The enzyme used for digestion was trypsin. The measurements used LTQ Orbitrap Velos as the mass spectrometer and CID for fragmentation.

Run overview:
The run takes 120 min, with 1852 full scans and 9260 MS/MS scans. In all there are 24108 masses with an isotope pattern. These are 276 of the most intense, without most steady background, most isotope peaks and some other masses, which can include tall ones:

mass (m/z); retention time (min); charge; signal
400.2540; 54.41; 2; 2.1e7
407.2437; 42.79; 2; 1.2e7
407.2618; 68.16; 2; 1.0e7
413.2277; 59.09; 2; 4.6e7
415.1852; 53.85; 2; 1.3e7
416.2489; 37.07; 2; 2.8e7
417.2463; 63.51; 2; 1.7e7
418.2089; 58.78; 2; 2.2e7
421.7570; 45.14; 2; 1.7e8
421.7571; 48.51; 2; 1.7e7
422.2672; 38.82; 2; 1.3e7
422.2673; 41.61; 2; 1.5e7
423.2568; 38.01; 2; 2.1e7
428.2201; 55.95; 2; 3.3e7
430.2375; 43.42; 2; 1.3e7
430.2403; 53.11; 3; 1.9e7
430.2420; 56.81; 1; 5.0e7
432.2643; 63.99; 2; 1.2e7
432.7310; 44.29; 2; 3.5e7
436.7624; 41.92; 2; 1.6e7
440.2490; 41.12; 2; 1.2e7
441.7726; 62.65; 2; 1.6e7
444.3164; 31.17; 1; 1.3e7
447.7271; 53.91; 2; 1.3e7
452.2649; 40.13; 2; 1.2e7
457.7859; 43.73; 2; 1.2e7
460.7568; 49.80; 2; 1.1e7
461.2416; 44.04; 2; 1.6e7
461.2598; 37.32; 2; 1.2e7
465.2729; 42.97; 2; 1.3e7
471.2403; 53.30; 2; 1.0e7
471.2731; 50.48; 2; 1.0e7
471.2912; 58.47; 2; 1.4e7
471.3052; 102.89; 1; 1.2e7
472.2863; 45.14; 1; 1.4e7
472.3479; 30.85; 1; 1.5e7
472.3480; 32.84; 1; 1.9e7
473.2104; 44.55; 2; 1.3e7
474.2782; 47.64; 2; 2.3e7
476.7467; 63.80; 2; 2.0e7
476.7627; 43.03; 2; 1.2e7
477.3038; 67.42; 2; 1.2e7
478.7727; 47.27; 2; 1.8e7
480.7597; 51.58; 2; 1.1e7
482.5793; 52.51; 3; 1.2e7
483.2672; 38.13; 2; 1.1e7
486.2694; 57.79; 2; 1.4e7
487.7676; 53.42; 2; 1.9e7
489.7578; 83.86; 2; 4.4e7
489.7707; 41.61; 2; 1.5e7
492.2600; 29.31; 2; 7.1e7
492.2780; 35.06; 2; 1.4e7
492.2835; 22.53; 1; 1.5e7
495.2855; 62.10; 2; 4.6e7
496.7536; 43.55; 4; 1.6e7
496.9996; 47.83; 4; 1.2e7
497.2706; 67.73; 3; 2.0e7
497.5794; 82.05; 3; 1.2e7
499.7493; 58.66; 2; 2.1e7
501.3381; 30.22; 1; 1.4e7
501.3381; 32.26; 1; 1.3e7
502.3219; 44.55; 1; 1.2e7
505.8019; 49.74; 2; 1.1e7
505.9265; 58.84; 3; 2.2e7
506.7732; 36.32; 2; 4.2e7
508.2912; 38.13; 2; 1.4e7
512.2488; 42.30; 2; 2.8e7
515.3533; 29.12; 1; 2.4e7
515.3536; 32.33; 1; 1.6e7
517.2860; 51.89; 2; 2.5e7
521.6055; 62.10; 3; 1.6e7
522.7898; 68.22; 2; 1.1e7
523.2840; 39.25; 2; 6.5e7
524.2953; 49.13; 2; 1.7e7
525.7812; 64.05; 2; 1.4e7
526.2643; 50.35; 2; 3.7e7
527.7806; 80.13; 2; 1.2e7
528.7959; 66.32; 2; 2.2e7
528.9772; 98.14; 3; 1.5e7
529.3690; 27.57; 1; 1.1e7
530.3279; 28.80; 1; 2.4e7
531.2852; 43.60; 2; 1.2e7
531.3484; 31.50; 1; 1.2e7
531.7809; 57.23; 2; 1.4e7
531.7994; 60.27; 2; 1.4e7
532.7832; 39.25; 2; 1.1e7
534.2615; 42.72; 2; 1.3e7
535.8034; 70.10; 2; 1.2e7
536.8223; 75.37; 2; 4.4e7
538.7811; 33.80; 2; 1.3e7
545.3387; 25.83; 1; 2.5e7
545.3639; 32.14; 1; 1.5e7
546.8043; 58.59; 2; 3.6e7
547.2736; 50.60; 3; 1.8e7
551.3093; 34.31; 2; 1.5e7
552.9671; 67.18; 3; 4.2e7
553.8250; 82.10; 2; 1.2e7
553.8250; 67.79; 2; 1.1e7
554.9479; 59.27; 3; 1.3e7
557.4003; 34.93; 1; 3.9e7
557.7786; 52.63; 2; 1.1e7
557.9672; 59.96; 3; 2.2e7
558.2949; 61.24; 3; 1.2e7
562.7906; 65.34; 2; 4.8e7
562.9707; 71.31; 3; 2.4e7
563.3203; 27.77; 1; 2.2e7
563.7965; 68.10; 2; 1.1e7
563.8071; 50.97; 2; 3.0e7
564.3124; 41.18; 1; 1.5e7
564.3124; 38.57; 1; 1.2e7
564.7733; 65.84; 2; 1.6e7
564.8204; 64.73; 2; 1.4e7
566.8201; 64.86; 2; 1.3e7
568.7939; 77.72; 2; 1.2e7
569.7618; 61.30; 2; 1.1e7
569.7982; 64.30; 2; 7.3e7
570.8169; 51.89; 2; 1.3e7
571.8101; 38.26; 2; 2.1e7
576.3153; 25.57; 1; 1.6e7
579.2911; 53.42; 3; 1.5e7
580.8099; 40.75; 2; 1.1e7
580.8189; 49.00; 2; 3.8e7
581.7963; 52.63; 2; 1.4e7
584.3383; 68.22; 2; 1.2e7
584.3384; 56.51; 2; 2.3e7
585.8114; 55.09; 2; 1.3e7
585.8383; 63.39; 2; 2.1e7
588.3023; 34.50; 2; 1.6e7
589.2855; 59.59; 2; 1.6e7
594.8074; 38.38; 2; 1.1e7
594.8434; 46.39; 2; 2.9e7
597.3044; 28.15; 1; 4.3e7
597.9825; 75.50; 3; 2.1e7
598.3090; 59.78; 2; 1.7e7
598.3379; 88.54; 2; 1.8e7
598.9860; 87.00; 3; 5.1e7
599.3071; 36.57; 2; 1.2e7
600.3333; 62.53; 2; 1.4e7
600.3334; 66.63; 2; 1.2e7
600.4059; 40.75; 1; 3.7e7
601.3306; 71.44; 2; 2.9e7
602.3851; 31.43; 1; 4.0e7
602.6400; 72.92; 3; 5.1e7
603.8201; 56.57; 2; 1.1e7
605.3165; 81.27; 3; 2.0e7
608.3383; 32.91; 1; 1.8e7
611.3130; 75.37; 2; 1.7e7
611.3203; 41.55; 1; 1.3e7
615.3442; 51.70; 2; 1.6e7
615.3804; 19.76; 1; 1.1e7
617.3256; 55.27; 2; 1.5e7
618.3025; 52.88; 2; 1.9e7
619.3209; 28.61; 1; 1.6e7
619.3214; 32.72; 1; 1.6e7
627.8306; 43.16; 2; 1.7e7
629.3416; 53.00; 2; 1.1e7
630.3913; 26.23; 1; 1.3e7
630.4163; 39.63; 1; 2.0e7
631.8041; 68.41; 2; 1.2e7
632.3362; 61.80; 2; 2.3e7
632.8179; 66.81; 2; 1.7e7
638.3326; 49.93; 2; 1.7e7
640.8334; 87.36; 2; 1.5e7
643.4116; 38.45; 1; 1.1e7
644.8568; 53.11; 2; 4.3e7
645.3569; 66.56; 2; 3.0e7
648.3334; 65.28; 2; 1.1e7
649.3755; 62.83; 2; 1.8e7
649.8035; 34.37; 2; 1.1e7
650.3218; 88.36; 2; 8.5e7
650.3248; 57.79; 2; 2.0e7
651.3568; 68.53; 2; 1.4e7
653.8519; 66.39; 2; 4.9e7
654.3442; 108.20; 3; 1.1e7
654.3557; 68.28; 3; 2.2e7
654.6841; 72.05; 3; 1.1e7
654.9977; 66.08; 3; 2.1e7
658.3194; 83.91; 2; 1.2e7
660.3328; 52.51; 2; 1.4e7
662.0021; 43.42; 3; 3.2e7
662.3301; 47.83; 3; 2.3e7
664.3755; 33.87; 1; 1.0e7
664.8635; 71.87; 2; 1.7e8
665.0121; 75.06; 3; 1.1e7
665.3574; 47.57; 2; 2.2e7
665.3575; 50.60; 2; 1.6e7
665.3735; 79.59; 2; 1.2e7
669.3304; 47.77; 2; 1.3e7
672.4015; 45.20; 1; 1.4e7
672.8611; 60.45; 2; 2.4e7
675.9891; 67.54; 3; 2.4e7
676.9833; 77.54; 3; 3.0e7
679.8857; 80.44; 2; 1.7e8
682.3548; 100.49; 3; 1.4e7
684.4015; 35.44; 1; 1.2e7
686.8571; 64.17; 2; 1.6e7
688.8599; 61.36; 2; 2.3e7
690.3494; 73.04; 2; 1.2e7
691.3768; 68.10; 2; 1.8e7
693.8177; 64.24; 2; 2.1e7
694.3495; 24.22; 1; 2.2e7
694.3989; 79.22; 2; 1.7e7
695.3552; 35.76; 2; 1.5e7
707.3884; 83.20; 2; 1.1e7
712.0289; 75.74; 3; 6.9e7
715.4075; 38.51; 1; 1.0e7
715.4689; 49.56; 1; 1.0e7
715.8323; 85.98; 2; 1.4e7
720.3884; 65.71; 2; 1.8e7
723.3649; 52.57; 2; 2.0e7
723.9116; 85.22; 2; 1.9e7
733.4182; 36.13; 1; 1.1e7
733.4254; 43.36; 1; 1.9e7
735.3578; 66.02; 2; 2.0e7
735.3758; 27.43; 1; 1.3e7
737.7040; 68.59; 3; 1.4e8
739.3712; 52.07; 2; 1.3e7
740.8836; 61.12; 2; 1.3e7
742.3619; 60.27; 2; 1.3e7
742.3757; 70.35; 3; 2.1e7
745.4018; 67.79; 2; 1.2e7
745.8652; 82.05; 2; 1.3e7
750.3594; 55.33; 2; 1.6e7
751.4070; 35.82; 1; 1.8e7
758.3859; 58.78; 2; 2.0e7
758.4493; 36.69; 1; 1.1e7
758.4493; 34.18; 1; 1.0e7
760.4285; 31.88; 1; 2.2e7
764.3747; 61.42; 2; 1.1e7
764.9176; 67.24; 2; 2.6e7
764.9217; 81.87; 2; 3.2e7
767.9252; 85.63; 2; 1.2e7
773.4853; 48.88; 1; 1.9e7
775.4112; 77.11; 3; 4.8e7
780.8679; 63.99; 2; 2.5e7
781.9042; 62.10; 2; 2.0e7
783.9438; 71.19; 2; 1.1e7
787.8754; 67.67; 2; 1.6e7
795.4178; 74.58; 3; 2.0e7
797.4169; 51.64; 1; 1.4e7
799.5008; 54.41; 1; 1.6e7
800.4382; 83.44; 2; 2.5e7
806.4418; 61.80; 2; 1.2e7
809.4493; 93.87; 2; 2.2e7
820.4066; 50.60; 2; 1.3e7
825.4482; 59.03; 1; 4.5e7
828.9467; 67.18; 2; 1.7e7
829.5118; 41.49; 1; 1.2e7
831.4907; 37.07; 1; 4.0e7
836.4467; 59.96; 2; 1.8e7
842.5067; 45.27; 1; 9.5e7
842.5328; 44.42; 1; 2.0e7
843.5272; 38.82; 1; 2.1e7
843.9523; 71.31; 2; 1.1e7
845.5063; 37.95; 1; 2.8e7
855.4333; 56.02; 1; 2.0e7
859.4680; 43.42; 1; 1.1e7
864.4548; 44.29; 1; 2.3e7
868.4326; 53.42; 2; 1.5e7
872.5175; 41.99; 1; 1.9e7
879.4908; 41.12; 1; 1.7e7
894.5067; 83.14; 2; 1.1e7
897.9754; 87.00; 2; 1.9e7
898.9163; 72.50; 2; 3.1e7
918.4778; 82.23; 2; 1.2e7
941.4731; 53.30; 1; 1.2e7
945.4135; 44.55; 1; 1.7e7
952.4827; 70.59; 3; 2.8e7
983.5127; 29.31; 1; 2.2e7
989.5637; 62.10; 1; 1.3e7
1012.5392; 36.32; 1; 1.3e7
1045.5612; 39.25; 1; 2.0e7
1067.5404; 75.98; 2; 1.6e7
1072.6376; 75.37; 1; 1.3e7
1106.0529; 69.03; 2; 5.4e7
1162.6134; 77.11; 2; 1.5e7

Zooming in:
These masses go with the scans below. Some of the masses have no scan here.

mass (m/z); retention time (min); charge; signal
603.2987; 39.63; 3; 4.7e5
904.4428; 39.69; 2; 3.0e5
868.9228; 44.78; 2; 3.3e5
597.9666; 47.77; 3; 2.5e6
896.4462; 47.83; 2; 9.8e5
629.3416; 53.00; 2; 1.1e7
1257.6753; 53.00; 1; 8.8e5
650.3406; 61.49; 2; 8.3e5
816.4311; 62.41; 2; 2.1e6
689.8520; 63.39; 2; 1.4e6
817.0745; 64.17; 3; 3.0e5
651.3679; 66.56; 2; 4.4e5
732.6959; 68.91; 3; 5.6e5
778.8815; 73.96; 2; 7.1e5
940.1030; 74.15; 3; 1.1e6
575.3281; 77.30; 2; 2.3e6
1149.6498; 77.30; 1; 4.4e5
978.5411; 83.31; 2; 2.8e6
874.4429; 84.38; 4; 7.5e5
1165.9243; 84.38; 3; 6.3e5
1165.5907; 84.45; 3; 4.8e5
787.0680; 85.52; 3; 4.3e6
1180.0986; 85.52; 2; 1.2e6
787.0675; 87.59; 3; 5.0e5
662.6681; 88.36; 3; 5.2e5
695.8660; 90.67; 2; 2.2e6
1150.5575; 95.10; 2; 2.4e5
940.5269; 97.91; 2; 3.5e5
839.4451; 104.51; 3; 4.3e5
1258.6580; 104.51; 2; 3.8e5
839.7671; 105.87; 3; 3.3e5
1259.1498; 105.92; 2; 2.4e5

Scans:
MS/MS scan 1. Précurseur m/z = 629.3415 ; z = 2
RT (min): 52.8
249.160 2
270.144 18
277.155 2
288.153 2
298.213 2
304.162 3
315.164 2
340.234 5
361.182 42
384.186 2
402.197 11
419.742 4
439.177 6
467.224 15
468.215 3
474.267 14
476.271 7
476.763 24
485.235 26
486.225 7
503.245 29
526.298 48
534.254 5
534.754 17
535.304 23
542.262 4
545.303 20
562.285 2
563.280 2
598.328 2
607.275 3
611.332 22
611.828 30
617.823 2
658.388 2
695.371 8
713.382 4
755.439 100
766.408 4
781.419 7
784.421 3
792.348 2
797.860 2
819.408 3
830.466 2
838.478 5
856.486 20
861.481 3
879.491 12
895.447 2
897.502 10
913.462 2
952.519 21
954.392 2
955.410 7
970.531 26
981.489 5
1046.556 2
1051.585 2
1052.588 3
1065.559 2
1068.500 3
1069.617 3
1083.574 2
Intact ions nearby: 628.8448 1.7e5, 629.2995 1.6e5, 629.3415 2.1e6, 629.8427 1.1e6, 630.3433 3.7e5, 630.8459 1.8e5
Annotation: 304.16 = y2 | 361.18 = y3 | 474.27 = y4 | 545.30 = y5 | 658.39 = y6 | 755.44 = y7 | 856.49 = y8 | 970.53 = y9 | 535.30 = y10^2 | 288.15 = b3 | 402.20 = b4 | 503.25 = b5 | 713.38 = b7 | 784.42 = b8 | 897.50 = b9 | 1083.57 = b11 | 838.48 = y8-18 | 419.74 = y8-18^2 | 952.52 = y9-18 | 476.76 = y9-18^2 | 1051.59 = y10-18 | 526.30 = y10-18^2 | 270.14 = b3-18 | 384.19 = b4-18 | 485.24 = b5-18 | 695.37 = b7-18 | 766.41 = b8-18 | 879.49 = b9-18 | 1065.56 = b11-18 | 298.21 = int. IAL | 315.16 = int. TVN
Proposed sequence: STVNTPIALGER (confidence 99%)

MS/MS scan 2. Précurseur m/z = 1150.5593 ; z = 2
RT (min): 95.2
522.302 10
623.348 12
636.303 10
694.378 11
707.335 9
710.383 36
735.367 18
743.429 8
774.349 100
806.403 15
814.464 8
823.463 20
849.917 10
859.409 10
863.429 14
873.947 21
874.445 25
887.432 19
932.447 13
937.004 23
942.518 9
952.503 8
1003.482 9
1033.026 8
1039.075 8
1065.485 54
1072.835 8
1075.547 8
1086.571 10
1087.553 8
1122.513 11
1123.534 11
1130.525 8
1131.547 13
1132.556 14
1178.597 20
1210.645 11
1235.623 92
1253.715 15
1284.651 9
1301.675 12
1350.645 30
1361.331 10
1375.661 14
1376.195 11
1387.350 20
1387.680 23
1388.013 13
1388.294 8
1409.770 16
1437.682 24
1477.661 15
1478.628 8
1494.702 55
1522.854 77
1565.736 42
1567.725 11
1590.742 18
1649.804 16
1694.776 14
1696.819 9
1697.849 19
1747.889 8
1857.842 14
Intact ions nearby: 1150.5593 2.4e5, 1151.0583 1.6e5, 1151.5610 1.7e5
Annotation: 522.30 = y4 | 623.35 = y5 | 710.38 = y6 | 823.46 = y7 | 952.50 = y8 | 1178.60 = y10 | 1235.62 = y11 | 1350.65 = y12 | 1437.68 = y13 | 1494.70 = y14 | 1565.74 = y15 | 1694.78 = y16 | 1857.84 = y17 | 735.37 = b6 | 806.40 = b7 | 863.43 = b8 | 1065.49 = b10 | 1122.51 = b11 | 1590.74 = b15 | 932.45 = b9-18 | 636.30 = int. PVFYE | 707.34 = int. PVFYEA
Proposed sequence: VPVFYEAGSDGPEELSTFLSR (confidence 99%)

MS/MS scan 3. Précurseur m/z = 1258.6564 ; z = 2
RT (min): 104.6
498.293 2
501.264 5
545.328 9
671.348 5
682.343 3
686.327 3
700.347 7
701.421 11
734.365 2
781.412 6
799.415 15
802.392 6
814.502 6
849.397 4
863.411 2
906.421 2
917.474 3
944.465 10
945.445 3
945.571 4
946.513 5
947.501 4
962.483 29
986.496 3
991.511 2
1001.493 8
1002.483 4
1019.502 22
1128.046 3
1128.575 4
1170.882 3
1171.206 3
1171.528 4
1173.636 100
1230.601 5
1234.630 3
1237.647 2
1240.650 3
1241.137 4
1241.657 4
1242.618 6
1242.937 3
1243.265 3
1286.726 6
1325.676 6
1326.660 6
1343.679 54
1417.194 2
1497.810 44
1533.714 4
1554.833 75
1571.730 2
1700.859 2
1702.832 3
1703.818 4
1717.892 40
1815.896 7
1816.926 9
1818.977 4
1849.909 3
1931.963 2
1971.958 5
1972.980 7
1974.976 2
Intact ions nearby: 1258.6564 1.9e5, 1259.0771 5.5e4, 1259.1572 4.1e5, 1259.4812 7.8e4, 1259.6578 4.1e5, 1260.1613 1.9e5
Annotation: 545.33 = y5 | 701.42 = y7 | 814.50 = y8 | 1173.64 = y11 | 1286.73 = y12 | 1497.81 = y14 | 1554.83 = y15 | 1717.89 = y16 | 1931.96 = y18 | 498.29 = b5 | 700.35 = b7 | 799.42 = b8 | 962.48 = b9 | 1019.50 = b10 | 1230.60 = b12 | 1343.68 = b13 | 1702.83 = b16 | 1815.90 = b17 | 1971.96 = b19 | 1700.86 = y16-17 | 682.34 = b7-18 | 781.41 = b8-18 | 944.47 = b9-18 | 1001.49 = b10-18 | 1325.68 = b13-18 | 1326.66 = b13-17 | 991.51 = a10
Proposed sequence: VGILDSDVYGPNIPMMLGVSTLPK (confidence 90%)

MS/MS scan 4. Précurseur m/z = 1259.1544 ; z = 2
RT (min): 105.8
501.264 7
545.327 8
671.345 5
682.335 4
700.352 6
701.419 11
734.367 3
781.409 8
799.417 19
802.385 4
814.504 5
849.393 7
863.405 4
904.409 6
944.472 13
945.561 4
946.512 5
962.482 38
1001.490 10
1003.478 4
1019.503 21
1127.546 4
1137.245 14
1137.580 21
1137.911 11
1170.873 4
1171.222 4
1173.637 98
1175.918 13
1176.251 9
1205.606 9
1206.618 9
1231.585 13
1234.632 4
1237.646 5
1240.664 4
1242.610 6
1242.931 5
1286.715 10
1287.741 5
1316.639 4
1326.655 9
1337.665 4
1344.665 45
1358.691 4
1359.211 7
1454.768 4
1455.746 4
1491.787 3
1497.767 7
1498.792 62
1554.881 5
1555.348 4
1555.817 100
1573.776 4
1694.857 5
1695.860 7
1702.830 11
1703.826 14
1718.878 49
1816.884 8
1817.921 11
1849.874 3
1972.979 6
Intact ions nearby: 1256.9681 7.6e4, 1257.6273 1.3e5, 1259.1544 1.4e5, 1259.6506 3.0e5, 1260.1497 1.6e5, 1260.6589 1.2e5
Compared with scan 3, this peptide measures about 1.00 Da heavier. Shared peaks include that scan's b8, b9, b10, y5, y7, y8, y11 and y12. Moved by the same mass: that scan's b12 to 1231.59, b13 to 1344.67, b16 to 1703.83, b17 to 1816.88, b19 to 1972.98.
Annotation: 545.33 = y5 | 701.42 = y7 | 814.50 = y8 | 1173.64 = y11 | 1286.72 = y12 | 1498.79 = y14 | 1555.82 = y15 | 1718.88 = y16 | 700.35 = b7 | 799.42 = b8 | 962.48 = b9 | 1019.50 = b10 | 1231.59 = b12 | 1344.67 = b13 | 1703.83 = b16 | 1816.88 = b17 | 1972.98 = b19 | 682.34 = b7-18 | 781.41 = b8-18 | 944.47 = b9-18 | 1001.49 = b10-18 | 1326.66 = b13-18
Proposed sequence: VGILDSDVYGPN(deam)IPMMLGVSTLPK (confidence 90%)

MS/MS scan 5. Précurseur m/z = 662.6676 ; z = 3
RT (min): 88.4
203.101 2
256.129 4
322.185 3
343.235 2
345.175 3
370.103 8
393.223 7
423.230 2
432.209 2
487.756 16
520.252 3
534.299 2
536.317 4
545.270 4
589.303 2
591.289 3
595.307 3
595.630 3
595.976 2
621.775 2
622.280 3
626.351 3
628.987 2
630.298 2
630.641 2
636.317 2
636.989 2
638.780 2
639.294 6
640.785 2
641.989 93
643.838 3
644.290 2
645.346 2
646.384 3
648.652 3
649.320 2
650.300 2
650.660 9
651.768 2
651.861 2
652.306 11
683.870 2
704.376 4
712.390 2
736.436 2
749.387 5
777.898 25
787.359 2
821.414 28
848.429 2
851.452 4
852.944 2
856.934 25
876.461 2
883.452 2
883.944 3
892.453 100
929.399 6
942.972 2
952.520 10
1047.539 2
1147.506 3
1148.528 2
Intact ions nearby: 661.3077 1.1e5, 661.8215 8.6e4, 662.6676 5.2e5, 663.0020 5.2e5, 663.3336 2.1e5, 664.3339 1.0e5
Annotation: 646.38 = y6 | 534.30 = y10^2 | 626.35 = y12^2 | 683.87 = y13^2 | 749.39 = y14^2 | 777.90 = y15^2 | 821.41 = y16^2 | 856.93 = y17^2 | 892.45 = y18^2 | 595.31 = y18^3 | 942.97 = y19^2 | 628.99 = y19^3 | 203.10 = b2 | 345.18 = b4 | 432.21 = b5 | 848.43 = y17-17^2 | 883.45 = y18-18^2 | 883.94 = y18-17^2 | 256.13 = b3-18 | 322.19 = int. LAH | 393.22 = int. ALAH
Proposed sequence: TTAASGMDALAHNVEGLISK (confidence 99%)

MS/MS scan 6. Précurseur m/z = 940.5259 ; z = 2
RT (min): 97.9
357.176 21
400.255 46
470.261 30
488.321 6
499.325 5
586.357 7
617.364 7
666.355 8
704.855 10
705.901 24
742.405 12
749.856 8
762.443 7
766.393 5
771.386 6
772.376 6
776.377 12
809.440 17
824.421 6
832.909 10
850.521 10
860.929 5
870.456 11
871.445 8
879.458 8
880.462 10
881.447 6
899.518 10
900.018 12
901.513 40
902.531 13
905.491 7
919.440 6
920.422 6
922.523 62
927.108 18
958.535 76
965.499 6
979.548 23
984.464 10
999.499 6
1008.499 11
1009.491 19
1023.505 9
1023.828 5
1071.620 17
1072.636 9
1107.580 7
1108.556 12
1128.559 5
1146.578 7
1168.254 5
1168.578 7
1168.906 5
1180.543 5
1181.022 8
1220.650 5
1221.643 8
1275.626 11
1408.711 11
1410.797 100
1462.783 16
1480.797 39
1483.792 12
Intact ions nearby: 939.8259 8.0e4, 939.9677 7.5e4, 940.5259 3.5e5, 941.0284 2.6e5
Annotation: 400.26 = y4 | 499.33 = y5 | 586.36 = y6 | 901.51 = y9 | 958.54 = y10 | 1071.62 = y11 | 1410.80 = y14 | 705.90 = y14^2 | 762.44 = y15^2 | 357.18 = b3 | 470.26 = b4 | 809.44 = b7 | 922.52 = b8 | 979.55 = b9 | 1480.80 = b14 | 905.49 = b8-17 | 1462.78 = b14-18
Proposed sequence: DQLLPELIGPAFSVPVGK (confidence 90%)

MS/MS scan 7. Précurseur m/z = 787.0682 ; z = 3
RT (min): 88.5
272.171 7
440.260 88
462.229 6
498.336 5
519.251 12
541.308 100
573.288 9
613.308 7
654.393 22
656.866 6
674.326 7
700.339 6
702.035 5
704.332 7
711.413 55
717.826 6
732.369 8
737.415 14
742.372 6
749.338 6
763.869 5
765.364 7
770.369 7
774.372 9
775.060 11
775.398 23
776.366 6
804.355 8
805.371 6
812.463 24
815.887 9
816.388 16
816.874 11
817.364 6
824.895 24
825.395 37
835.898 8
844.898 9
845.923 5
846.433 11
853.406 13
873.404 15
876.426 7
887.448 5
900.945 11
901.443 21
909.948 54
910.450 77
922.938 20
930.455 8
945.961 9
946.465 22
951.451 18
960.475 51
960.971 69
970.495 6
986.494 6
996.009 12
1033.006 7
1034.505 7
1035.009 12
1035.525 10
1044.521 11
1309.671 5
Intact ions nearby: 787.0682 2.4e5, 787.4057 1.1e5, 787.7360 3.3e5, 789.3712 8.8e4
Annotation: 272.17 = y2 | 440.26 = y4 | 541.31 = y5 | 654.39 = y6 | 711.41 = y7 | 812.46 = y8 | 873.40 = b8 | 986.49 = b9 | 717.83 = b13^2 | 774.37 = b14^2 | 824.90 = b15^2 | 853.41 = b16^2 | 909.95 = b17^2 | 960.48 = b18^2 | 1044.52 = b20^2 | 765.36 = b14-18^2 | 815.89 = b15-18^2 | 816.39 = b15-17^2 | 844.90 = b16-17^2 | 900.95 = b17-18^2 | 901.44 = b17-17^2 | 825.40 = b15^2+i | 910.45 = b17^2+i | 960.97 = b18^2+i
Proposed sequence: EMAADNKLLGEFDLTGITPAPR (confidence 90%)

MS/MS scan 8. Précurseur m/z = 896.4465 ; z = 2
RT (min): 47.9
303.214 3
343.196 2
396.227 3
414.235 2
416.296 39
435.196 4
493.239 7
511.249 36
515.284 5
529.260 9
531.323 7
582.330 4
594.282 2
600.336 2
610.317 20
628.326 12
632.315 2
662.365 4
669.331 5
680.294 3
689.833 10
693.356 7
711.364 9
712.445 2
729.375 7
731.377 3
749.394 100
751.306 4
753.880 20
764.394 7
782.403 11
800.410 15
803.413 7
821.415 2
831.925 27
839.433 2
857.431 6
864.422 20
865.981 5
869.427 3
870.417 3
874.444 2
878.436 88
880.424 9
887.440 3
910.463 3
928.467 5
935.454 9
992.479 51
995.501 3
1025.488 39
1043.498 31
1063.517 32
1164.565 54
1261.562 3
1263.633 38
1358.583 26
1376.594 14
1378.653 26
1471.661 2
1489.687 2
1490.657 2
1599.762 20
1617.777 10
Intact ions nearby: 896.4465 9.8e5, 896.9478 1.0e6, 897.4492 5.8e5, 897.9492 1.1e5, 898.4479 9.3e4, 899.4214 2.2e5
Annotation: 303.21 = y2 | 416.30 = y3 | 531.32 = y4 | 662.37 = y5 | 749.39 = y6 | 864.42 = y7 | 935.45 = y8 | 992.48 = y9 | 1063.52 = y10 | 1164.57 = y11 | 1263.63 = y12 | 632.32 = y12^2 | 1378.65 = y13 | 689.83 = y13^2 | 753.88 = y14^2 | 803.41 = y15^2 | 831.93 = y16^2 | 414.24 = b4 | 529.26 = b5 | 628.33 = b6 | 729.38 = b7 | 800.41 = b8 | 857.43 = b9 | 928.47 = b10 | 1043.50 = b11 | 1261.56 = b13 | 1376.59 = b14 | 1489.69 = b15 | 1617.78 = b16 | 731.38 = y6-18 | 396.23 = b4-18 | 511.25 = b5-18 | 610.32 = b6-18 | 711.36 = b7-18 | 782.40 = b8-18 | 910.46 = b10-18 | 1025.49 = b11-18 | 1358.58 = b14-18 | 680.29 = b14-17^2 | 1471.66 = b15-18 | 1599.76 = b16-18 | 600.34 = a6 | 887.44 = p-18^2 | 343.20 = int. VKN(deam)
Proposed sequence: EGVKN(deam)VTAGAN(deam)SMDIKR (confidence 99%)

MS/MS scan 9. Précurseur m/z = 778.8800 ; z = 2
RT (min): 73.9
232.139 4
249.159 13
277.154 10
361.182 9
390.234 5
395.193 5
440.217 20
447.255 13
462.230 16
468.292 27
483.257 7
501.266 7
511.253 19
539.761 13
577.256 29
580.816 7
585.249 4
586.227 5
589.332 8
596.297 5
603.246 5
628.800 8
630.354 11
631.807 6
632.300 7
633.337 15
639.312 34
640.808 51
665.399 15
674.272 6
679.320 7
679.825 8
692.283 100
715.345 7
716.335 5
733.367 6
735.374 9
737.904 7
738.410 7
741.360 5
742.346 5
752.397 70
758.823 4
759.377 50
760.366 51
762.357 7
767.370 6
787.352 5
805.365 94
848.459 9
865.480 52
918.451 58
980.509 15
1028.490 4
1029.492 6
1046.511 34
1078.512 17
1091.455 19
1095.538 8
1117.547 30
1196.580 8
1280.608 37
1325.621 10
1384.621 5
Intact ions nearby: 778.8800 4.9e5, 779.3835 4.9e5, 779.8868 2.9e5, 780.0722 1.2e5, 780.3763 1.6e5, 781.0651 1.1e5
Annotation: 232.14 = y2 | 361.18 = y3 | 462.23 = y4 | 577.26 = y5 | 692.28 = y6 | 805.37 = y7 | 918.45 = y8 | 1046.51 = y9 | 1117.55 = y10 | 1280.61 = y11 | 640.81 = y11^2 | 277.15 = b2 | 440.22 = b3 | 511.25 = b4 | 639.31 = b5 | 752.40 = b6 | 865.48 = b7 | 980.51 = b8 | 1095.54 = b9 | 1196.58 = b10 | 1325.62 = b11 | 674.27 = y6-18 | 787.35 = y7-18 | 1028.49 = y9-18 | 631.81 = y11-18^2 | 632.30 = y11-17^2 | 735.37 = b6-17 | 848.46 = b7-17 | 1078.51 = b9-17 | 249.16 = a2 | 483.26 = a4 | 1029.49 = y9-18+i
Proposed sequence: YIYAQLIDDTEGR (confidence 99%)

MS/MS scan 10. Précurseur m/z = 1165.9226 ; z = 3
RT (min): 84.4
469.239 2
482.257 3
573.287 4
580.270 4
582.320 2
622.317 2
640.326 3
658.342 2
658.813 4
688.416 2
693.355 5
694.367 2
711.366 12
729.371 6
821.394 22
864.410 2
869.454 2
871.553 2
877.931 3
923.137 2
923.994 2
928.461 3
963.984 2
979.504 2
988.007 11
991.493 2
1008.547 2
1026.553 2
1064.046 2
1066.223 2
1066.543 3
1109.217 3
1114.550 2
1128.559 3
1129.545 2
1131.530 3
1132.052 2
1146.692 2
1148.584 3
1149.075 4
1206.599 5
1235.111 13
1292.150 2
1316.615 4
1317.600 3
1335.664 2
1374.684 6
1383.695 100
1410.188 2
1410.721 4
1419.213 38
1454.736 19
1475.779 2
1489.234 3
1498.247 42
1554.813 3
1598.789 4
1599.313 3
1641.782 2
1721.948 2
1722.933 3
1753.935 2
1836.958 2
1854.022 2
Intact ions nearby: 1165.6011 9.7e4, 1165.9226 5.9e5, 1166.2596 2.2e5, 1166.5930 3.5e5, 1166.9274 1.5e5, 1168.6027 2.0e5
Annotation: 991.49 = y9 | 1128.56 = y10 | 1316.62 = y12 | 658.81 = y12^2 | 1641.78 = y15 | 821.39 = y15^2 | 877.93 = y16^2 | 928.46 = y17^2 | 963.98 = y18^2 | 1064.05 = y20^2 | 1206.60 = y23^2 | 1235.11 = y24^2 | 1383.70 = y27^2 | 1419.21 = y28^2 | 1454.74 = y29^2 | 1498.25 = y30^2 | 1554.81 = y31^2 | 658.34 = b7 | 729.37 = b8 | 1026.55 = b11 | 1374.68 = y27-18^2 | 1410.19 = y28-18^2 | 1410.72 = y28-17^2 | 1489.23 = y30-18^2 | 482.26 = b5-18 | 640.33 = b7-18 | 711.37 = b8-18 | 1008.55 = b11-18
Proposed sequence: GLESISAAPSLGGVESLATLPIDTSHGSVSQDDRK as its M+1 isotope (confidence 90%)

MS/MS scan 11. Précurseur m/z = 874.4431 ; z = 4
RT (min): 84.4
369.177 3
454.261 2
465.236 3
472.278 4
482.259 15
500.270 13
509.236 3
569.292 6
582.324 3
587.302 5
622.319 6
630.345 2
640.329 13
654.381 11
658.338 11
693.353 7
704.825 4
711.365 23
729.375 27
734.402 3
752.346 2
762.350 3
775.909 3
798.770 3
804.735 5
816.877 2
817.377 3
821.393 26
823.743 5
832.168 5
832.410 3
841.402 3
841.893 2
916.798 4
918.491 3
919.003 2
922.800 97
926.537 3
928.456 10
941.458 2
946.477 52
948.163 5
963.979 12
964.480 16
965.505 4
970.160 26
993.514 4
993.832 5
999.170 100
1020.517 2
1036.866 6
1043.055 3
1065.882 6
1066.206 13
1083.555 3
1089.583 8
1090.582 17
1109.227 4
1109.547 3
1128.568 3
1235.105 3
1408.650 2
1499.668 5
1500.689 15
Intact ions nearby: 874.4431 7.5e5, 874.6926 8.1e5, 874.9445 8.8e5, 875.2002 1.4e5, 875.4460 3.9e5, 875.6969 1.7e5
Annotation: 821.39 = y15^2 | 928.46 = y17^2 | 963.98 = y18^2 | 1020.52 = y19^2 | 1128.57 = y21^2 | 804.74 = y23^3 | 1235.11 = y24^2 | 823.74 = y24^3 | 922.80 = y27^3 | 946.48 = y28^3 | 970.16 = y29^3 | 999.17 = y30^3 | 1036.87 = y31^3 | 1065.88 = y32^3 | 500.27 = b5 | 587.30 = b6 | 658.34 = b7 | 729.38 = b8 | 1083.56 = b12 | 369.18 = b4-18 | 482.26 = b5-18 | 569.29 = b6-18 | 640.33 = b7-18 | 711.37 = b8-18 | 472.28 = a5 | 630.35 = a7 | 964.48 = y18^2+i
Proposed sequence: GLESISAAPSLGGVESLATLPIDTSHGSVSQDDRK (confidence 90%)

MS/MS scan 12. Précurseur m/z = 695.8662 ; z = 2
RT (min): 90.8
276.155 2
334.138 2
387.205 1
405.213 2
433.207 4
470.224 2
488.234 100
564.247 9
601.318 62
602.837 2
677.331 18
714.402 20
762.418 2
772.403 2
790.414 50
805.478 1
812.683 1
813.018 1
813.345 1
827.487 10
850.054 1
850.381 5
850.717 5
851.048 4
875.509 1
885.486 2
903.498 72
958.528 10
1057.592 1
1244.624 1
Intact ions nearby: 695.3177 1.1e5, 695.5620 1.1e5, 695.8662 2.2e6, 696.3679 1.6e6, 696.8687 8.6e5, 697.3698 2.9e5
Annotation: 276.16 = y2 | 488.23 = y4 | 601.32 = y5 | 714.40 = y6 | 827.49 = y7 | 958.53 = y8 | 1057.59 = y9 | 602.84 = y10^2 | 334.14 = b3 | 433.21 = b4 | 564.25 = b5 | 677.33 = b6 | 790.41 = b7 | 903.50 = b8 | 1244.62 = b11 | 470.22 = y4-18 | 772.40 = b7-18 | 885.49 = b8-18 | 405.21 = a4 | 762.42 = a7 | 875.51 = a8
Proposed sequence: ADFVMILLPDEK (confidence 99%)

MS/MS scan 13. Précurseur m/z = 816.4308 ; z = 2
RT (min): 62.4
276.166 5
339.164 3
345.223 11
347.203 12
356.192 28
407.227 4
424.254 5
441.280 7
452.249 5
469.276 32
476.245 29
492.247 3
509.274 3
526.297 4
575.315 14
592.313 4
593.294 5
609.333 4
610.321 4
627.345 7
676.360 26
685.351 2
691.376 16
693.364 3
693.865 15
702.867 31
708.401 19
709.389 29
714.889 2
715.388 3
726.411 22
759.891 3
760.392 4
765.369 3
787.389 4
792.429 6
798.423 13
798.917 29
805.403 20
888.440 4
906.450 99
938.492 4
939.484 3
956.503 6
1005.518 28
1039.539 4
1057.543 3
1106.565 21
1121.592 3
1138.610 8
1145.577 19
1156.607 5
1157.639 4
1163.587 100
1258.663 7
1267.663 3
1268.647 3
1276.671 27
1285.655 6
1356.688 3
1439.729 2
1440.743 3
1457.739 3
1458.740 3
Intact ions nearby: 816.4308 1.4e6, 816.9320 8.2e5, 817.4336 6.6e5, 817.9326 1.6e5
Annotation: 276.17 = y2 | 347.20 = y3 | 476.25 = y4 | 575.32 = y5 | 676.36 = y6 | 805.40 = y7 | 906.45 = y8 | 1005.52 = y9 | 1106.57 = y10 | 1163.59 = y11 | 1276.67 = y12 | 702.87 = y13^2 | 759.89 = y14^2 | 356.19 = b3 | 469.28 = b4 | 526.30 = b5 | 627.35 = b6 | 726.41 = b7 | 956.50 = b9 | 1057.54 = b10 | 1285.66 = b12 | 1356.69 = b13 | 1457.74 = b14 | 787.39 = y7-18 | 888.44 = y8-18 | 1145.58 = y11-18 | 1258.66 = y12-18 | 693.87 = y13-18^2 | 339.16 = b3-17 | 452.25 = b4-17 | 509.27 = b5-17 | 609.33 = b6-18 | 610.32 = b6-17 | 708.40 = b7-18 | 709.39 = b7-17 | 938.49 = b9-18 | 939.48 = b9-17 | 1039.54 = b10-18 | 1138.61 = b11-18 | 1439.73 = b14-18 | 441.28 = a4 | 760.39 = y14^2+i | 1440.74 = b14-18+i | 1458.74 = b14+i
Proposed sequence: LNQIGTVTETVEATR (confidence 99%)

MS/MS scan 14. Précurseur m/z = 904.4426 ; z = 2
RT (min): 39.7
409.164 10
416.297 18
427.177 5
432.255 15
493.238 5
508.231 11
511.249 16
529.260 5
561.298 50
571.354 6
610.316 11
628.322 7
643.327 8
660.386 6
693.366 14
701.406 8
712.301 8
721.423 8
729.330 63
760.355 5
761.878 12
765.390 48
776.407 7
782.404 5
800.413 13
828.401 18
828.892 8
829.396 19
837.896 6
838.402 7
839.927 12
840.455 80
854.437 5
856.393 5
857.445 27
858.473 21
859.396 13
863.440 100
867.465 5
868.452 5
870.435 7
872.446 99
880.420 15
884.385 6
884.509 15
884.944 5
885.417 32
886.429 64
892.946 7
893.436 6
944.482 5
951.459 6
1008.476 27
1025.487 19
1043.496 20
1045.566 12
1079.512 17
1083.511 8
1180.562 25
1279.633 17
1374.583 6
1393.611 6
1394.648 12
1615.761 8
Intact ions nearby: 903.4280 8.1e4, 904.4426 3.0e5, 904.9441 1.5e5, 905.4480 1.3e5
Relative to scan 8, the neutral mass is about 15.99 Da heavier. The peaks in common include that scan's b5, b6, b8, b9, b11 and y3. Shifted by that mass: that scan's y6 to 765.39, y7 to 880.42, y8 to 951.46, y9 to 1008.48, y10 to 1079.51.
Annotation: 416.30 = y3 | 765.39 = y6 | 880.42 = y7 | 951.46 = y8 | 1008.48 = y9 | 1079.51 = y10 | 1180.56 = y11 | 1279.63 = y12 | 1394.65 = y13 | 761.88 = y14^2 | 839.93 = y16^2 | 529.26 = b5 | 628.32 = b6 | 800.41 = b8 | 857.45 = b9 | 1043.50 = b11 | 944.48 = y9-64 | 511.25 = b5-18 | 610.32 = b6-18 | 782.40 = b8-18 | 1025.49 = b11-18 | 1374.58 = b14-18 | 1615.76 = b16-18 | 872.45 = p-64^2
Proposed sequence: EGVKN(deam)VTAGAN(deam)SM(ox)DIKR (confidence 99%)

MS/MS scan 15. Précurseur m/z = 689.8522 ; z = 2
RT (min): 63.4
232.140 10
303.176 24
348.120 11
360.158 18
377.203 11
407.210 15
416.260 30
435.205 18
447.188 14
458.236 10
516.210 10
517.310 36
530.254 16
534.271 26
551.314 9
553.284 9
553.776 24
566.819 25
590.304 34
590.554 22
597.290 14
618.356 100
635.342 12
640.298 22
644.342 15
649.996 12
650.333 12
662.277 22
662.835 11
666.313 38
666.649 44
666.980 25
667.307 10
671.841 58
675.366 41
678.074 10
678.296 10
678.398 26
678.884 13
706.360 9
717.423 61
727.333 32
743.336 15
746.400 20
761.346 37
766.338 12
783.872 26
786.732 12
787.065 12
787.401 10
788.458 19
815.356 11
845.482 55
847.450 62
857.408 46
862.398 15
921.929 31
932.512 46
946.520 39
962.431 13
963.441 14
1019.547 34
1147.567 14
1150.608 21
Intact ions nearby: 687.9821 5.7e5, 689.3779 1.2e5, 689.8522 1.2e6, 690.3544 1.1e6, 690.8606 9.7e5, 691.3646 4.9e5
Annotation: 232.14 = y2 | 303.18 = y3 | 416.26 = y4 | 517.31 = y5 | 618.36 = y6 | 717.42 = y7 | 788.46 = y8 | 845.48 = y9 | 932.51 = y10 | 1019.55 = y11 | 566.82 = y12^2 | 360.16 = b3 | 447.19 = b4 | 662.28 = b7 | 761.35 = b8 | 862.40 = b9 | 963.44 = b10 | 1147.57 = b12 | 516.21 = b5-18 | 743.34 = b8-18
Proposed sequence: MDLSSGAVTTLAGR (confidence 99%)

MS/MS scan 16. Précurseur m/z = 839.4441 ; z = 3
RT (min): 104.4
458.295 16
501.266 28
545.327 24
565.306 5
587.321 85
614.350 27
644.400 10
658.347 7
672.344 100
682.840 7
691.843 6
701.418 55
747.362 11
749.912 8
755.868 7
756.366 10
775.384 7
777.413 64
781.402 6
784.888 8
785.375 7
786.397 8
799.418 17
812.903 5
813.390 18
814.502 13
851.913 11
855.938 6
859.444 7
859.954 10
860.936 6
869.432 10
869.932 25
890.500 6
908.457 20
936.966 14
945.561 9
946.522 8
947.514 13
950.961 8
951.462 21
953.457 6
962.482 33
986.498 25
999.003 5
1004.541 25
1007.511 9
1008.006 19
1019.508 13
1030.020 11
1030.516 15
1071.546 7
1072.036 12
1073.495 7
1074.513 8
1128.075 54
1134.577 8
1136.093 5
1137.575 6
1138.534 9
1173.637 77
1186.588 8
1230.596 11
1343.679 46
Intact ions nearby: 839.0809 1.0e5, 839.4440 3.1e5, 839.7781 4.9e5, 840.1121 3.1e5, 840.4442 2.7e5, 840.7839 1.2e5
The same neutral mass as scan 3, at another charge and at about the same time. The peaks in common include scan 3's b9, b10, b12, b13, y5, y7, y8 and y11.
Annotation: 458.30 = y4 | 545.33 = y5 | 644.40 = y6 | 701.42 = y7 | 814.50 = y8 | 1173.64 = y11 | 587.32 = y11^2 | 859.44 = y16^2 | 799.42 = b8 | 962.48 = b9 | 1019.51 = b10 | 1230.60 = b12 | 1343.68 = b13 | 781.40 = b8-18
Proposed sequence: VGILDSDVYGPNIPMMLGVSTLPK (confidence 90%)

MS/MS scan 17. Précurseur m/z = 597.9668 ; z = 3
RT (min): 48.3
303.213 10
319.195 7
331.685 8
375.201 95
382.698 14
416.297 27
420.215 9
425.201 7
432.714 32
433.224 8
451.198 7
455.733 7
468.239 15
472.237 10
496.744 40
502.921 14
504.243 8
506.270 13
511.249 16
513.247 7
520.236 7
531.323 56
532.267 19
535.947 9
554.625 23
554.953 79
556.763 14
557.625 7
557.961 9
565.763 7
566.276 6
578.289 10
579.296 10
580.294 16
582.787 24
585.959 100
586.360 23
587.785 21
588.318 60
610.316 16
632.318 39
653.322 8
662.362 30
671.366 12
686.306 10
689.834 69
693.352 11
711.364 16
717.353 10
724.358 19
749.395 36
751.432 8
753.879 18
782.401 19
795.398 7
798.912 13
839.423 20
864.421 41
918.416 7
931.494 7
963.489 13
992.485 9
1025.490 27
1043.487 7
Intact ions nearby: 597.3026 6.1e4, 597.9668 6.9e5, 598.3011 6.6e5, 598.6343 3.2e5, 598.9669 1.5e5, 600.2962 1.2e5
The same neutral mass as scan 8, in a different charge state and at about the same time. The peaks in common include scan 8's y4, y5, y6, y7, y9, y12^2, y13^2 and y14^2.
Annotation: 303.21 = y2 | 416.30 = y3 | 531.32 = y4 | 662.36 = y5 | 331.69 = y5^2 | 749.40 = y6 | 375.20 = y6^2 | 864.42 = y7 | 432.71 = y7^2 | 468.24 = y8^2 | 992.49 = y9 | 496.74 = y9^2 | 532.27 = y10^2 | 582.79 = y11^2 | 632.32 = y12^2 | 689.83 = y13^2 | 753.88 = y14^2 | 502.92 = y14^3 | 535.95 = y15^3 | 554.95 = y16^3 | 1043.49 = b11 | 565.76 = b12^2 | 511.25 = b5-18 | 610.32 = b6-18 | 711.36 = b7-18 | 782.40 = b8-18 | 839.42 = b9-18 | 420.22 = b9-18^2 | 455.73 = b10-18^2 | 1025.49 = b11-18 | 513.25 = b11-18^2 | 556.76 = b12-18^2
Proposed sequence: EGVKN(deam)VTAGAN(deam)SMDIKR (confidence 99%)

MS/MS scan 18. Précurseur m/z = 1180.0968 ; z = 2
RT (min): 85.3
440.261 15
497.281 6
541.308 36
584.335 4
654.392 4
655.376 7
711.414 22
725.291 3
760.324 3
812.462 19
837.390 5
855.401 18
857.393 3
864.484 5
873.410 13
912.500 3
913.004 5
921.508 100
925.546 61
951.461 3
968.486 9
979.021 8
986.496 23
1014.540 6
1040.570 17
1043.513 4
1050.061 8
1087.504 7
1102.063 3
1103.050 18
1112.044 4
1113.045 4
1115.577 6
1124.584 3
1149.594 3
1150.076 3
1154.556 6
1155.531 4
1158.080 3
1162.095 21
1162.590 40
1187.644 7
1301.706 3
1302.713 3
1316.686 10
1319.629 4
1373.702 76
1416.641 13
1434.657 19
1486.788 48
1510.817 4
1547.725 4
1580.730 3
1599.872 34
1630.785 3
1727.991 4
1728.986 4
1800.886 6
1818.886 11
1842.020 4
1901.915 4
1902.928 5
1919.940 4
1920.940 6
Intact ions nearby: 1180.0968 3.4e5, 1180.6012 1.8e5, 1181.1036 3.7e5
Same neutral mass as scan 7, in a different charge state, but 3 min earlier. Shared peaks include that scan's b8, b9, y4, y5, y6, y7 and y8.
Annotation: 440.26 = y4 | 541.31 = y5 | 654.39 = y6 | 711.41 = y7 | 812.46 = y8 | 925.55 = y9 | 1040.57 = y10 | 1187.64 = y11 | 1316.69 = y12 | 1373.70 = y13 | 1486.79 = y14 | 1599.87 = y15 | 864.48 = y16^2 | 1842.02 = y17 | 921.51 = y17^2 | 979.02 = y18^2 | 1014.54 = y19^2 | 1050.06 = y20^2 | 1115.58 = y21^2 | 760.32 = b7 | 873.41 = b8 | 986.50 = b9 | 1043.51 = b10 | 1319.63 = b12 | 1434.66 = b13 | 1547.73 = b14 | 1818.89 = b17 | 1919.94 = b18 | 912.50 = y17-18^2 | 855.40 = b8-18 | 968.49 = b9-18 | 1154.56 = b11-18 | 1155.53 = b11-17 | 1416.64 = b13-18 | 1630.79 = b15-18 | 1800.89 = b17-18 | 1901.92 = b18-18 | 1902.93 = b18-17 | 951.46 = b18-18^2 | 913.00 = y17-18^2+i | 1920.94 = b18+i
Proposed sequence: EMAADNKLLGEFDLTGITPAPR (confidence 99%)

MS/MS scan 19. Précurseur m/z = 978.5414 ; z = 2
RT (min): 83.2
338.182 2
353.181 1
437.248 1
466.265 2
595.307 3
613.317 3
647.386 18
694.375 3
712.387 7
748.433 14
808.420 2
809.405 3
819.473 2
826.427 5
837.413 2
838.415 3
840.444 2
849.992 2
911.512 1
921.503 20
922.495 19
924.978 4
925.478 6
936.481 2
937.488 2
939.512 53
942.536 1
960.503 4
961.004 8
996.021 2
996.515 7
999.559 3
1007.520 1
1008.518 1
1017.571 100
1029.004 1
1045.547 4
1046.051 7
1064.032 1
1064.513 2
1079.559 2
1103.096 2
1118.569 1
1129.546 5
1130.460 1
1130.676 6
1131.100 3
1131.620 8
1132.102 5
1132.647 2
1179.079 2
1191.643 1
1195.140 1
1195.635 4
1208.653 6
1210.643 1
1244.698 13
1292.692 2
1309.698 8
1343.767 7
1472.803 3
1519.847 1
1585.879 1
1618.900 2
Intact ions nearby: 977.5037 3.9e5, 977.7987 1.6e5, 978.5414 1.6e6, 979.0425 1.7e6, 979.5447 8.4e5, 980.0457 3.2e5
Annotation: 338.18 = y2 | 437.25 = y3 | 647.39 = y5 | 748.43 = y6 | 819.47 = y7 | 1017.57 = y9 | 1244.70 = y11 | 1343.77 = y12 | 1472.80 = y13 | 1585.88 = y14 | 849.99 = y15^2 | 613.32 = b5 | 712.39 = b6 | 826.43 = b7 | 939.51 = b8 | 1208.65 = b11 | 1309.70 = b12 | 1519.85 = b14 | 1618.90 = b15 | 999.56 = y9-18 | 353.18 = b3-18 | 466.27 = b4-18 | 595.31 = b5-18 | 694.38 = b6-18 | 808.42 = b7-18 | 809.41 = b7-17 | 921.50 = b8-18 | 922.50 = b8-17 | 911.51 = a8
Proposed sequence: EQILEVNIPTATPIVYR (confidence 99%)

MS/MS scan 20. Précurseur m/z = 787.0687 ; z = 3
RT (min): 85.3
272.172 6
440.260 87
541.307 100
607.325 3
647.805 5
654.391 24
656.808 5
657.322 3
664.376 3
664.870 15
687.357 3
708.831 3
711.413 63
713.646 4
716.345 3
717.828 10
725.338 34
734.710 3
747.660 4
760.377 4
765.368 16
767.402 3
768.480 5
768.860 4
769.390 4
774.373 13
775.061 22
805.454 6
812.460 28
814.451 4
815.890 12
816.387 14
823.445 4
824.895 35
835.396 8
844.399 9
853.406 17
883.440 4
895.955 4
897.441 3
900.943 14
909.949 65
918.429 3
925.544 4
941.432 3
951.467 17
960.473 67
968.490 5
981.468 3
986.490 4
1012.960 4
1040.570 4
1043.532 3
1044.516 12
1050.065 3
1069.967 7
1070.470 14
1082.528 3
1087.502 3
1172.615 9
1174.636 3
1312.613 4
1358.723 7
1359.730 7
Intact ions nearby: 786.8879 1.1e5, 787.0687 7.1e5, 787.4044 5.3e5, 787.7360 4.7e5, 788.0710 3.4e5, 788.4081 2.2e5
The same precursor as scan 7, but 3 min earlier. The peaks in common include that scan's b18^2, b20^2, y2, y4, y5, y6, y7 and y8.
Annotation: 272.17 = y2 | 440.26 = y4 | 541.31 = y5 | 654.39 = y6 | 711.41 = y7 | 812.46 = y8 | 925.54 = y9 | 1040.57 = y10 | 687.36 = y13^2 | 1050.07 = y20^2 | 986.49 = b9 | 717.83 = b13^2 | 774.37 = b14^2 | 824.90 = b15^2 | 853.41 = b16^2 | 909.95 = b17^2 | 960.47 = b18^2 | 1044.52 = b20^2 | 968.49 = b9-18 | 708.83 = b13-18^2 | 765.37 = b14-18^2 | 815.89 = b15-18^2 | 816.39 = b15-17^2 | 844.40 = b16-18^2 | 900.94 = b17-18^2 | 951.47 = b18-18^2
Proposed sequence: EMAADNKLLGEFDLTGITPAPR (confidence 99%)

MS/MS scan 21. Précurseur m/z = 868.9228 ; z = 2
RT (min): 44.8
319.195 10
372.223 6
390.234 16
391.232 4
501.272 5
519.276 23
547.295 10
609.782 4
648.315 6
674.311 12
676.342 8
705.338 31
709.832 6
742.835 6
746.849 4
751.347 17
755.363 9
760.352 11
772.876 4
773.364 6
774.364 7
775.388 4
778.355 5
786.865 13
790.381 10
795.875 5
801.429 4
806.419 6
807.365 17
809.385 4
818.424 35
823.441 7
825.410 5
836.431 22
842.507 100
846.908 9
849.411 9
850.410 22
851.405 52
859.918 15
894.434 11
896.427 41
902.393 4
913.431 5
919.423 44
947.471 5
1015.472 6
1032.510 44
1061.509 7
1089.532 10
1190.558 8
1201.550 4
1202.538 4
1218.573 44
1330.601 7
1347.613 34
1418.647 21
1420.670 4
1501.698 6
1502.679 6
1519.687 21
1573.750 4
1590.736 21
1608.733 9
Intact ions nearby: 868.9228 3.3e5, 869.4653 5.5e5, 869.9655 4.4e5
Annotation: 319.20 = y3 | 390.23 = y4 | 519.28 = y5 | 648.32 = y6 | 705.34 = y7 | 818.42 = y8 | 947.47 = y9 | 1061.51 = y10 | 1190.56 = y11 | 755.36 = y13^2 | 547.30 = b4 | 676.34 = b5 | 790.38 = b6 | 919.42 = b7 | 1032.51 = b8 | 1089.53 = b9 | 1218.57 = b10 | 609.78 = b10^2 | 1347.61 = b11 | 674.31 = b11^2 | 1418.65 = b12 | 709.83 = b12^2 | 1519.69 = b13 | 760.35 = b13^2 | 1590.74 = b14 | 795.88 = b14^2 | 372.22 = y4-18 | 501.27 = y5-18 | 746.85 = y13-17^2 | 773.36 = b6-17 | 902.39 = b7-17 | 1015.47 = b8-17 | 1201.55 = b10-17 | 1330.60 = b11-17 | 1501.70 = b13-18 | 1502.68 = b13-17 | 751.35 = b13-18^2 | 786.87 = b14-18^2 | 859.92 = p-18^2
Proposed sequence: NIYRENELGEEATAK (confidence 99%)

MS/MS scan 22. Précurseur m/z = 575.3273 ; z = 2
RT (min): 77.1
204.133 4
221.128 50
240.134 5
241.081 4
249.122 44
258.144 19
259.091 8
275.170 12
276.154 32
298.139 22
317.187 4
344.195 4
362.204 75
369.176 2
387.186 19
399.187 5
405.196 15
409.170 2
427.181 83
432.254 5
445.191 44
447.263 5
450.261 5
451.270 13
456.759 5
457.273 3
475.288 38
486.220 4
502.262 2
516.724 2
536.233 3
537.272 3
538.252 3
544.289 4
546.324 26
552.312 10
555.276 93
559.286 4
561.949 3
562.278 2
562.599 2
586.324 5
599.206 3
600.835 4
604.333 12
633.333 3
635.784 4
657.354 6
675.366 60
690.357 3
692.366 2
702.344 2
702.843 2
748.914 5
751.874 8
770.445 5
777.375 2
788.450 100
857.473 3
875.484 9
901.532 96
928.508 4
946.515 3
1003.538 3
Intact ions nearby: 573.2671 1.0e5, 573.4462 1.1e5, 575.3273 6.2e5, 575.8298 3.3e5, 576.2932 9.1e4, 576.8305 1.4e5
Annotation: 204.13 = y2 | 275.17 = y3 | 546.32 = y6 | 901.53 = y9 | 451.27 = y9^2 | 249.12 = b2 | 362.20 = b3 | 475.29 = b4 | 604.33 = b5 | 675.37 = b6 | 788.45 = b7 | 875.48 = b8 | 946.52 = b9 | 1003.54 = b10 | 258.14 = y3-17 | 344.20 = b3-18 | 457.27 = b4-18 | 586.32 = b5-18 | 657.35 = b6-18 | 770.45 = b7-18 | 857.47 = b8-18 | 928.51 = b9-18 | 221.13 = a2
Proposed sequence: TFILEAISAGK (confidence 99%)

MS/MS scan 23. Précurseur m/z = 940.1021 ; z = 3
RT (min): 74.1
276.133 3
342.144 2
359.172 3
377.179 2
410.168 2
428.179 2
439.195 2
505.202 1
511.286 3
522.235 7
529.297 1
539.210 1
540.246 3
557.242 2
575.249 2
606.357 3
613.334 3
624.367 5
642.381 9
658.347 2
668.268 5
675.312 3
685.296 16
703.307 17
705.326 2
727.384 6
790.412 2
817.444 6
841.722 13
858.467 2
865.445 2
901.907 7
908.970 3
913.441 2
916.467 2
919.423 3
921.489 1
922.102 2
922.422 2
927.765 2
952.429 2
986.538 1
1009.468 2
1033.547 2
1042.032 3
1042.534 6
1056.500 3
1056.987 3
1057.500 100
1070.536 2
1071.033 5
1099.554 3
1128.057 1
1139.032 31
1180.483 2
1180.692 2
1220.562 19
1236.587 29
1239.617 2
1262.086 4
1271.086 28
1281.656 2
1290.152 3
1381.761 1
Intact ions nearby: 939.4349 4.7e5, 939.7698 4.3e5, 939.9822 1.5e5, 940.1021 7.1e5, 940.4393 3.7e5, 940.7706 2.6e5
Annotation: 901.91 = y16^2 | 952.43 = y17^2 | 1057.50 = y19^2 | 1139.03 = y20^2 | 1220.56 = y21^2 | 1271.09 = y22^2 | 276.13 = b2 | 377.18 = b3 | 540.25 = b4 | 703.31 = b5 | 913.44 = b7 | 1262.09 = y22-18^2 | 359.17 = b3-18 | 522.24 = b4-18 | 685.30 = b5-18 | 675.31 = a5 | 410.17 = int. TYY-18 | 428.18 = int. TYY
Proposed sequence: FQTYYPITPASDESTLLESHEEMK as its M+2 isotope (confidence 90%)

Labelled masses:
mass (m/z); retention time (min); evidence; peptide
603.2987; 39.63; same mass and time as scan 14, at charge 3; EGVKN(deam)VTAGAN(deam)SM(ox)DIKR
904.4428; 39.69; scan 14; EGVKN(deam)VTAGAN(deam)SM(ox)DIKR
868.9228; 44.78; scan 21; NIYRENELGEEATAK
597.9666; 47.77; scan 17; EGVKN(deam)VTAGAN(deam)SMDIKR
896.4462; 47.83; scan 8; EGVKN(deam)VTAGAN(deam)SMDIKR
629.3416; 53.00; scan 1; STVNTPIALGER
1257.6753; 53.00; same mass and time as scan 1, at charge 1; STVNTPIALGER
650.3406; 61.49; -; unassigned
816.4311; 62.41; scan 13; LNQIGTVTETVEATR
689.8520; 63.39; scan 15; MDLSSGAVTTLAGR
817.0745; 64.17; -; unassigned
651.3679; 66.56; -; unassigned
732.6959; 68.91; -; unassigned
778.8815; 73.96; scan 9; YIYAQLIDDTEGR
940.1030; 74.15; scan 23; FQTYYPITPASDESTLLESHEEMK as its M+2 isotope
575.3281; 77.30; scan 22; TFILEAISAGK
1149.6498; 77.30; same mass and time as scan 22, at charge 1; TFILEAISAGK
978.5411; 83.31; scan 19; EQILEVNIPTATPIVYR
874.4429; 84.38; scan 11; GLESISAAPSLGGVESLATLPIDTSHGSVSQDDRK
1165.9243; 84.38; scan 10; GLESISAAPSLGGVESLATLPIDTSHGSVSQDDRK as its M+1 isotope
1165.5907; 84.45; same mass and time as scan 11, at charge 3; GLESISAAPSLGGVESLATLPIDTSHGSVSQDDRK
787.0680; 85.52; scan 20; EMAADNKLLGEFDLTGITPAPR
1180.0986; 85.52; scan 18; EMAADNKLLGEFDLTGITPAPR
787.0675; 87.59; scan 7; EMAADNKLLGEFDLTGITPAPR
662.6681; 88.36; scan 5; TTAASGMDALAHNVEGLISK
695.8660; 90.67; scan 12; ADFVMILLPDEK
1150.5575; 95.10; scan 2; VPVFYEAGSDGPEELSTFLSR
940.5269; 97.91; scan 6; DQLLPELIGPAFSVPVGK
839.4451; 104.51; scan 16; VGILDSDVYGPNIPMMLGVSTLPK
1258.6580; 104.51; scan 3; VGILDSDVYGPNIPMMLGVSTLPK
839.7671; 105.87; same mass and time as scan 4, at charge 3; VGILDSDVYGPN(deam)IPMMLGVSTLPK
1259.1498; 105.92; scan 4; VGILDSDVYGPN(deam)IPMMLGVSTLPK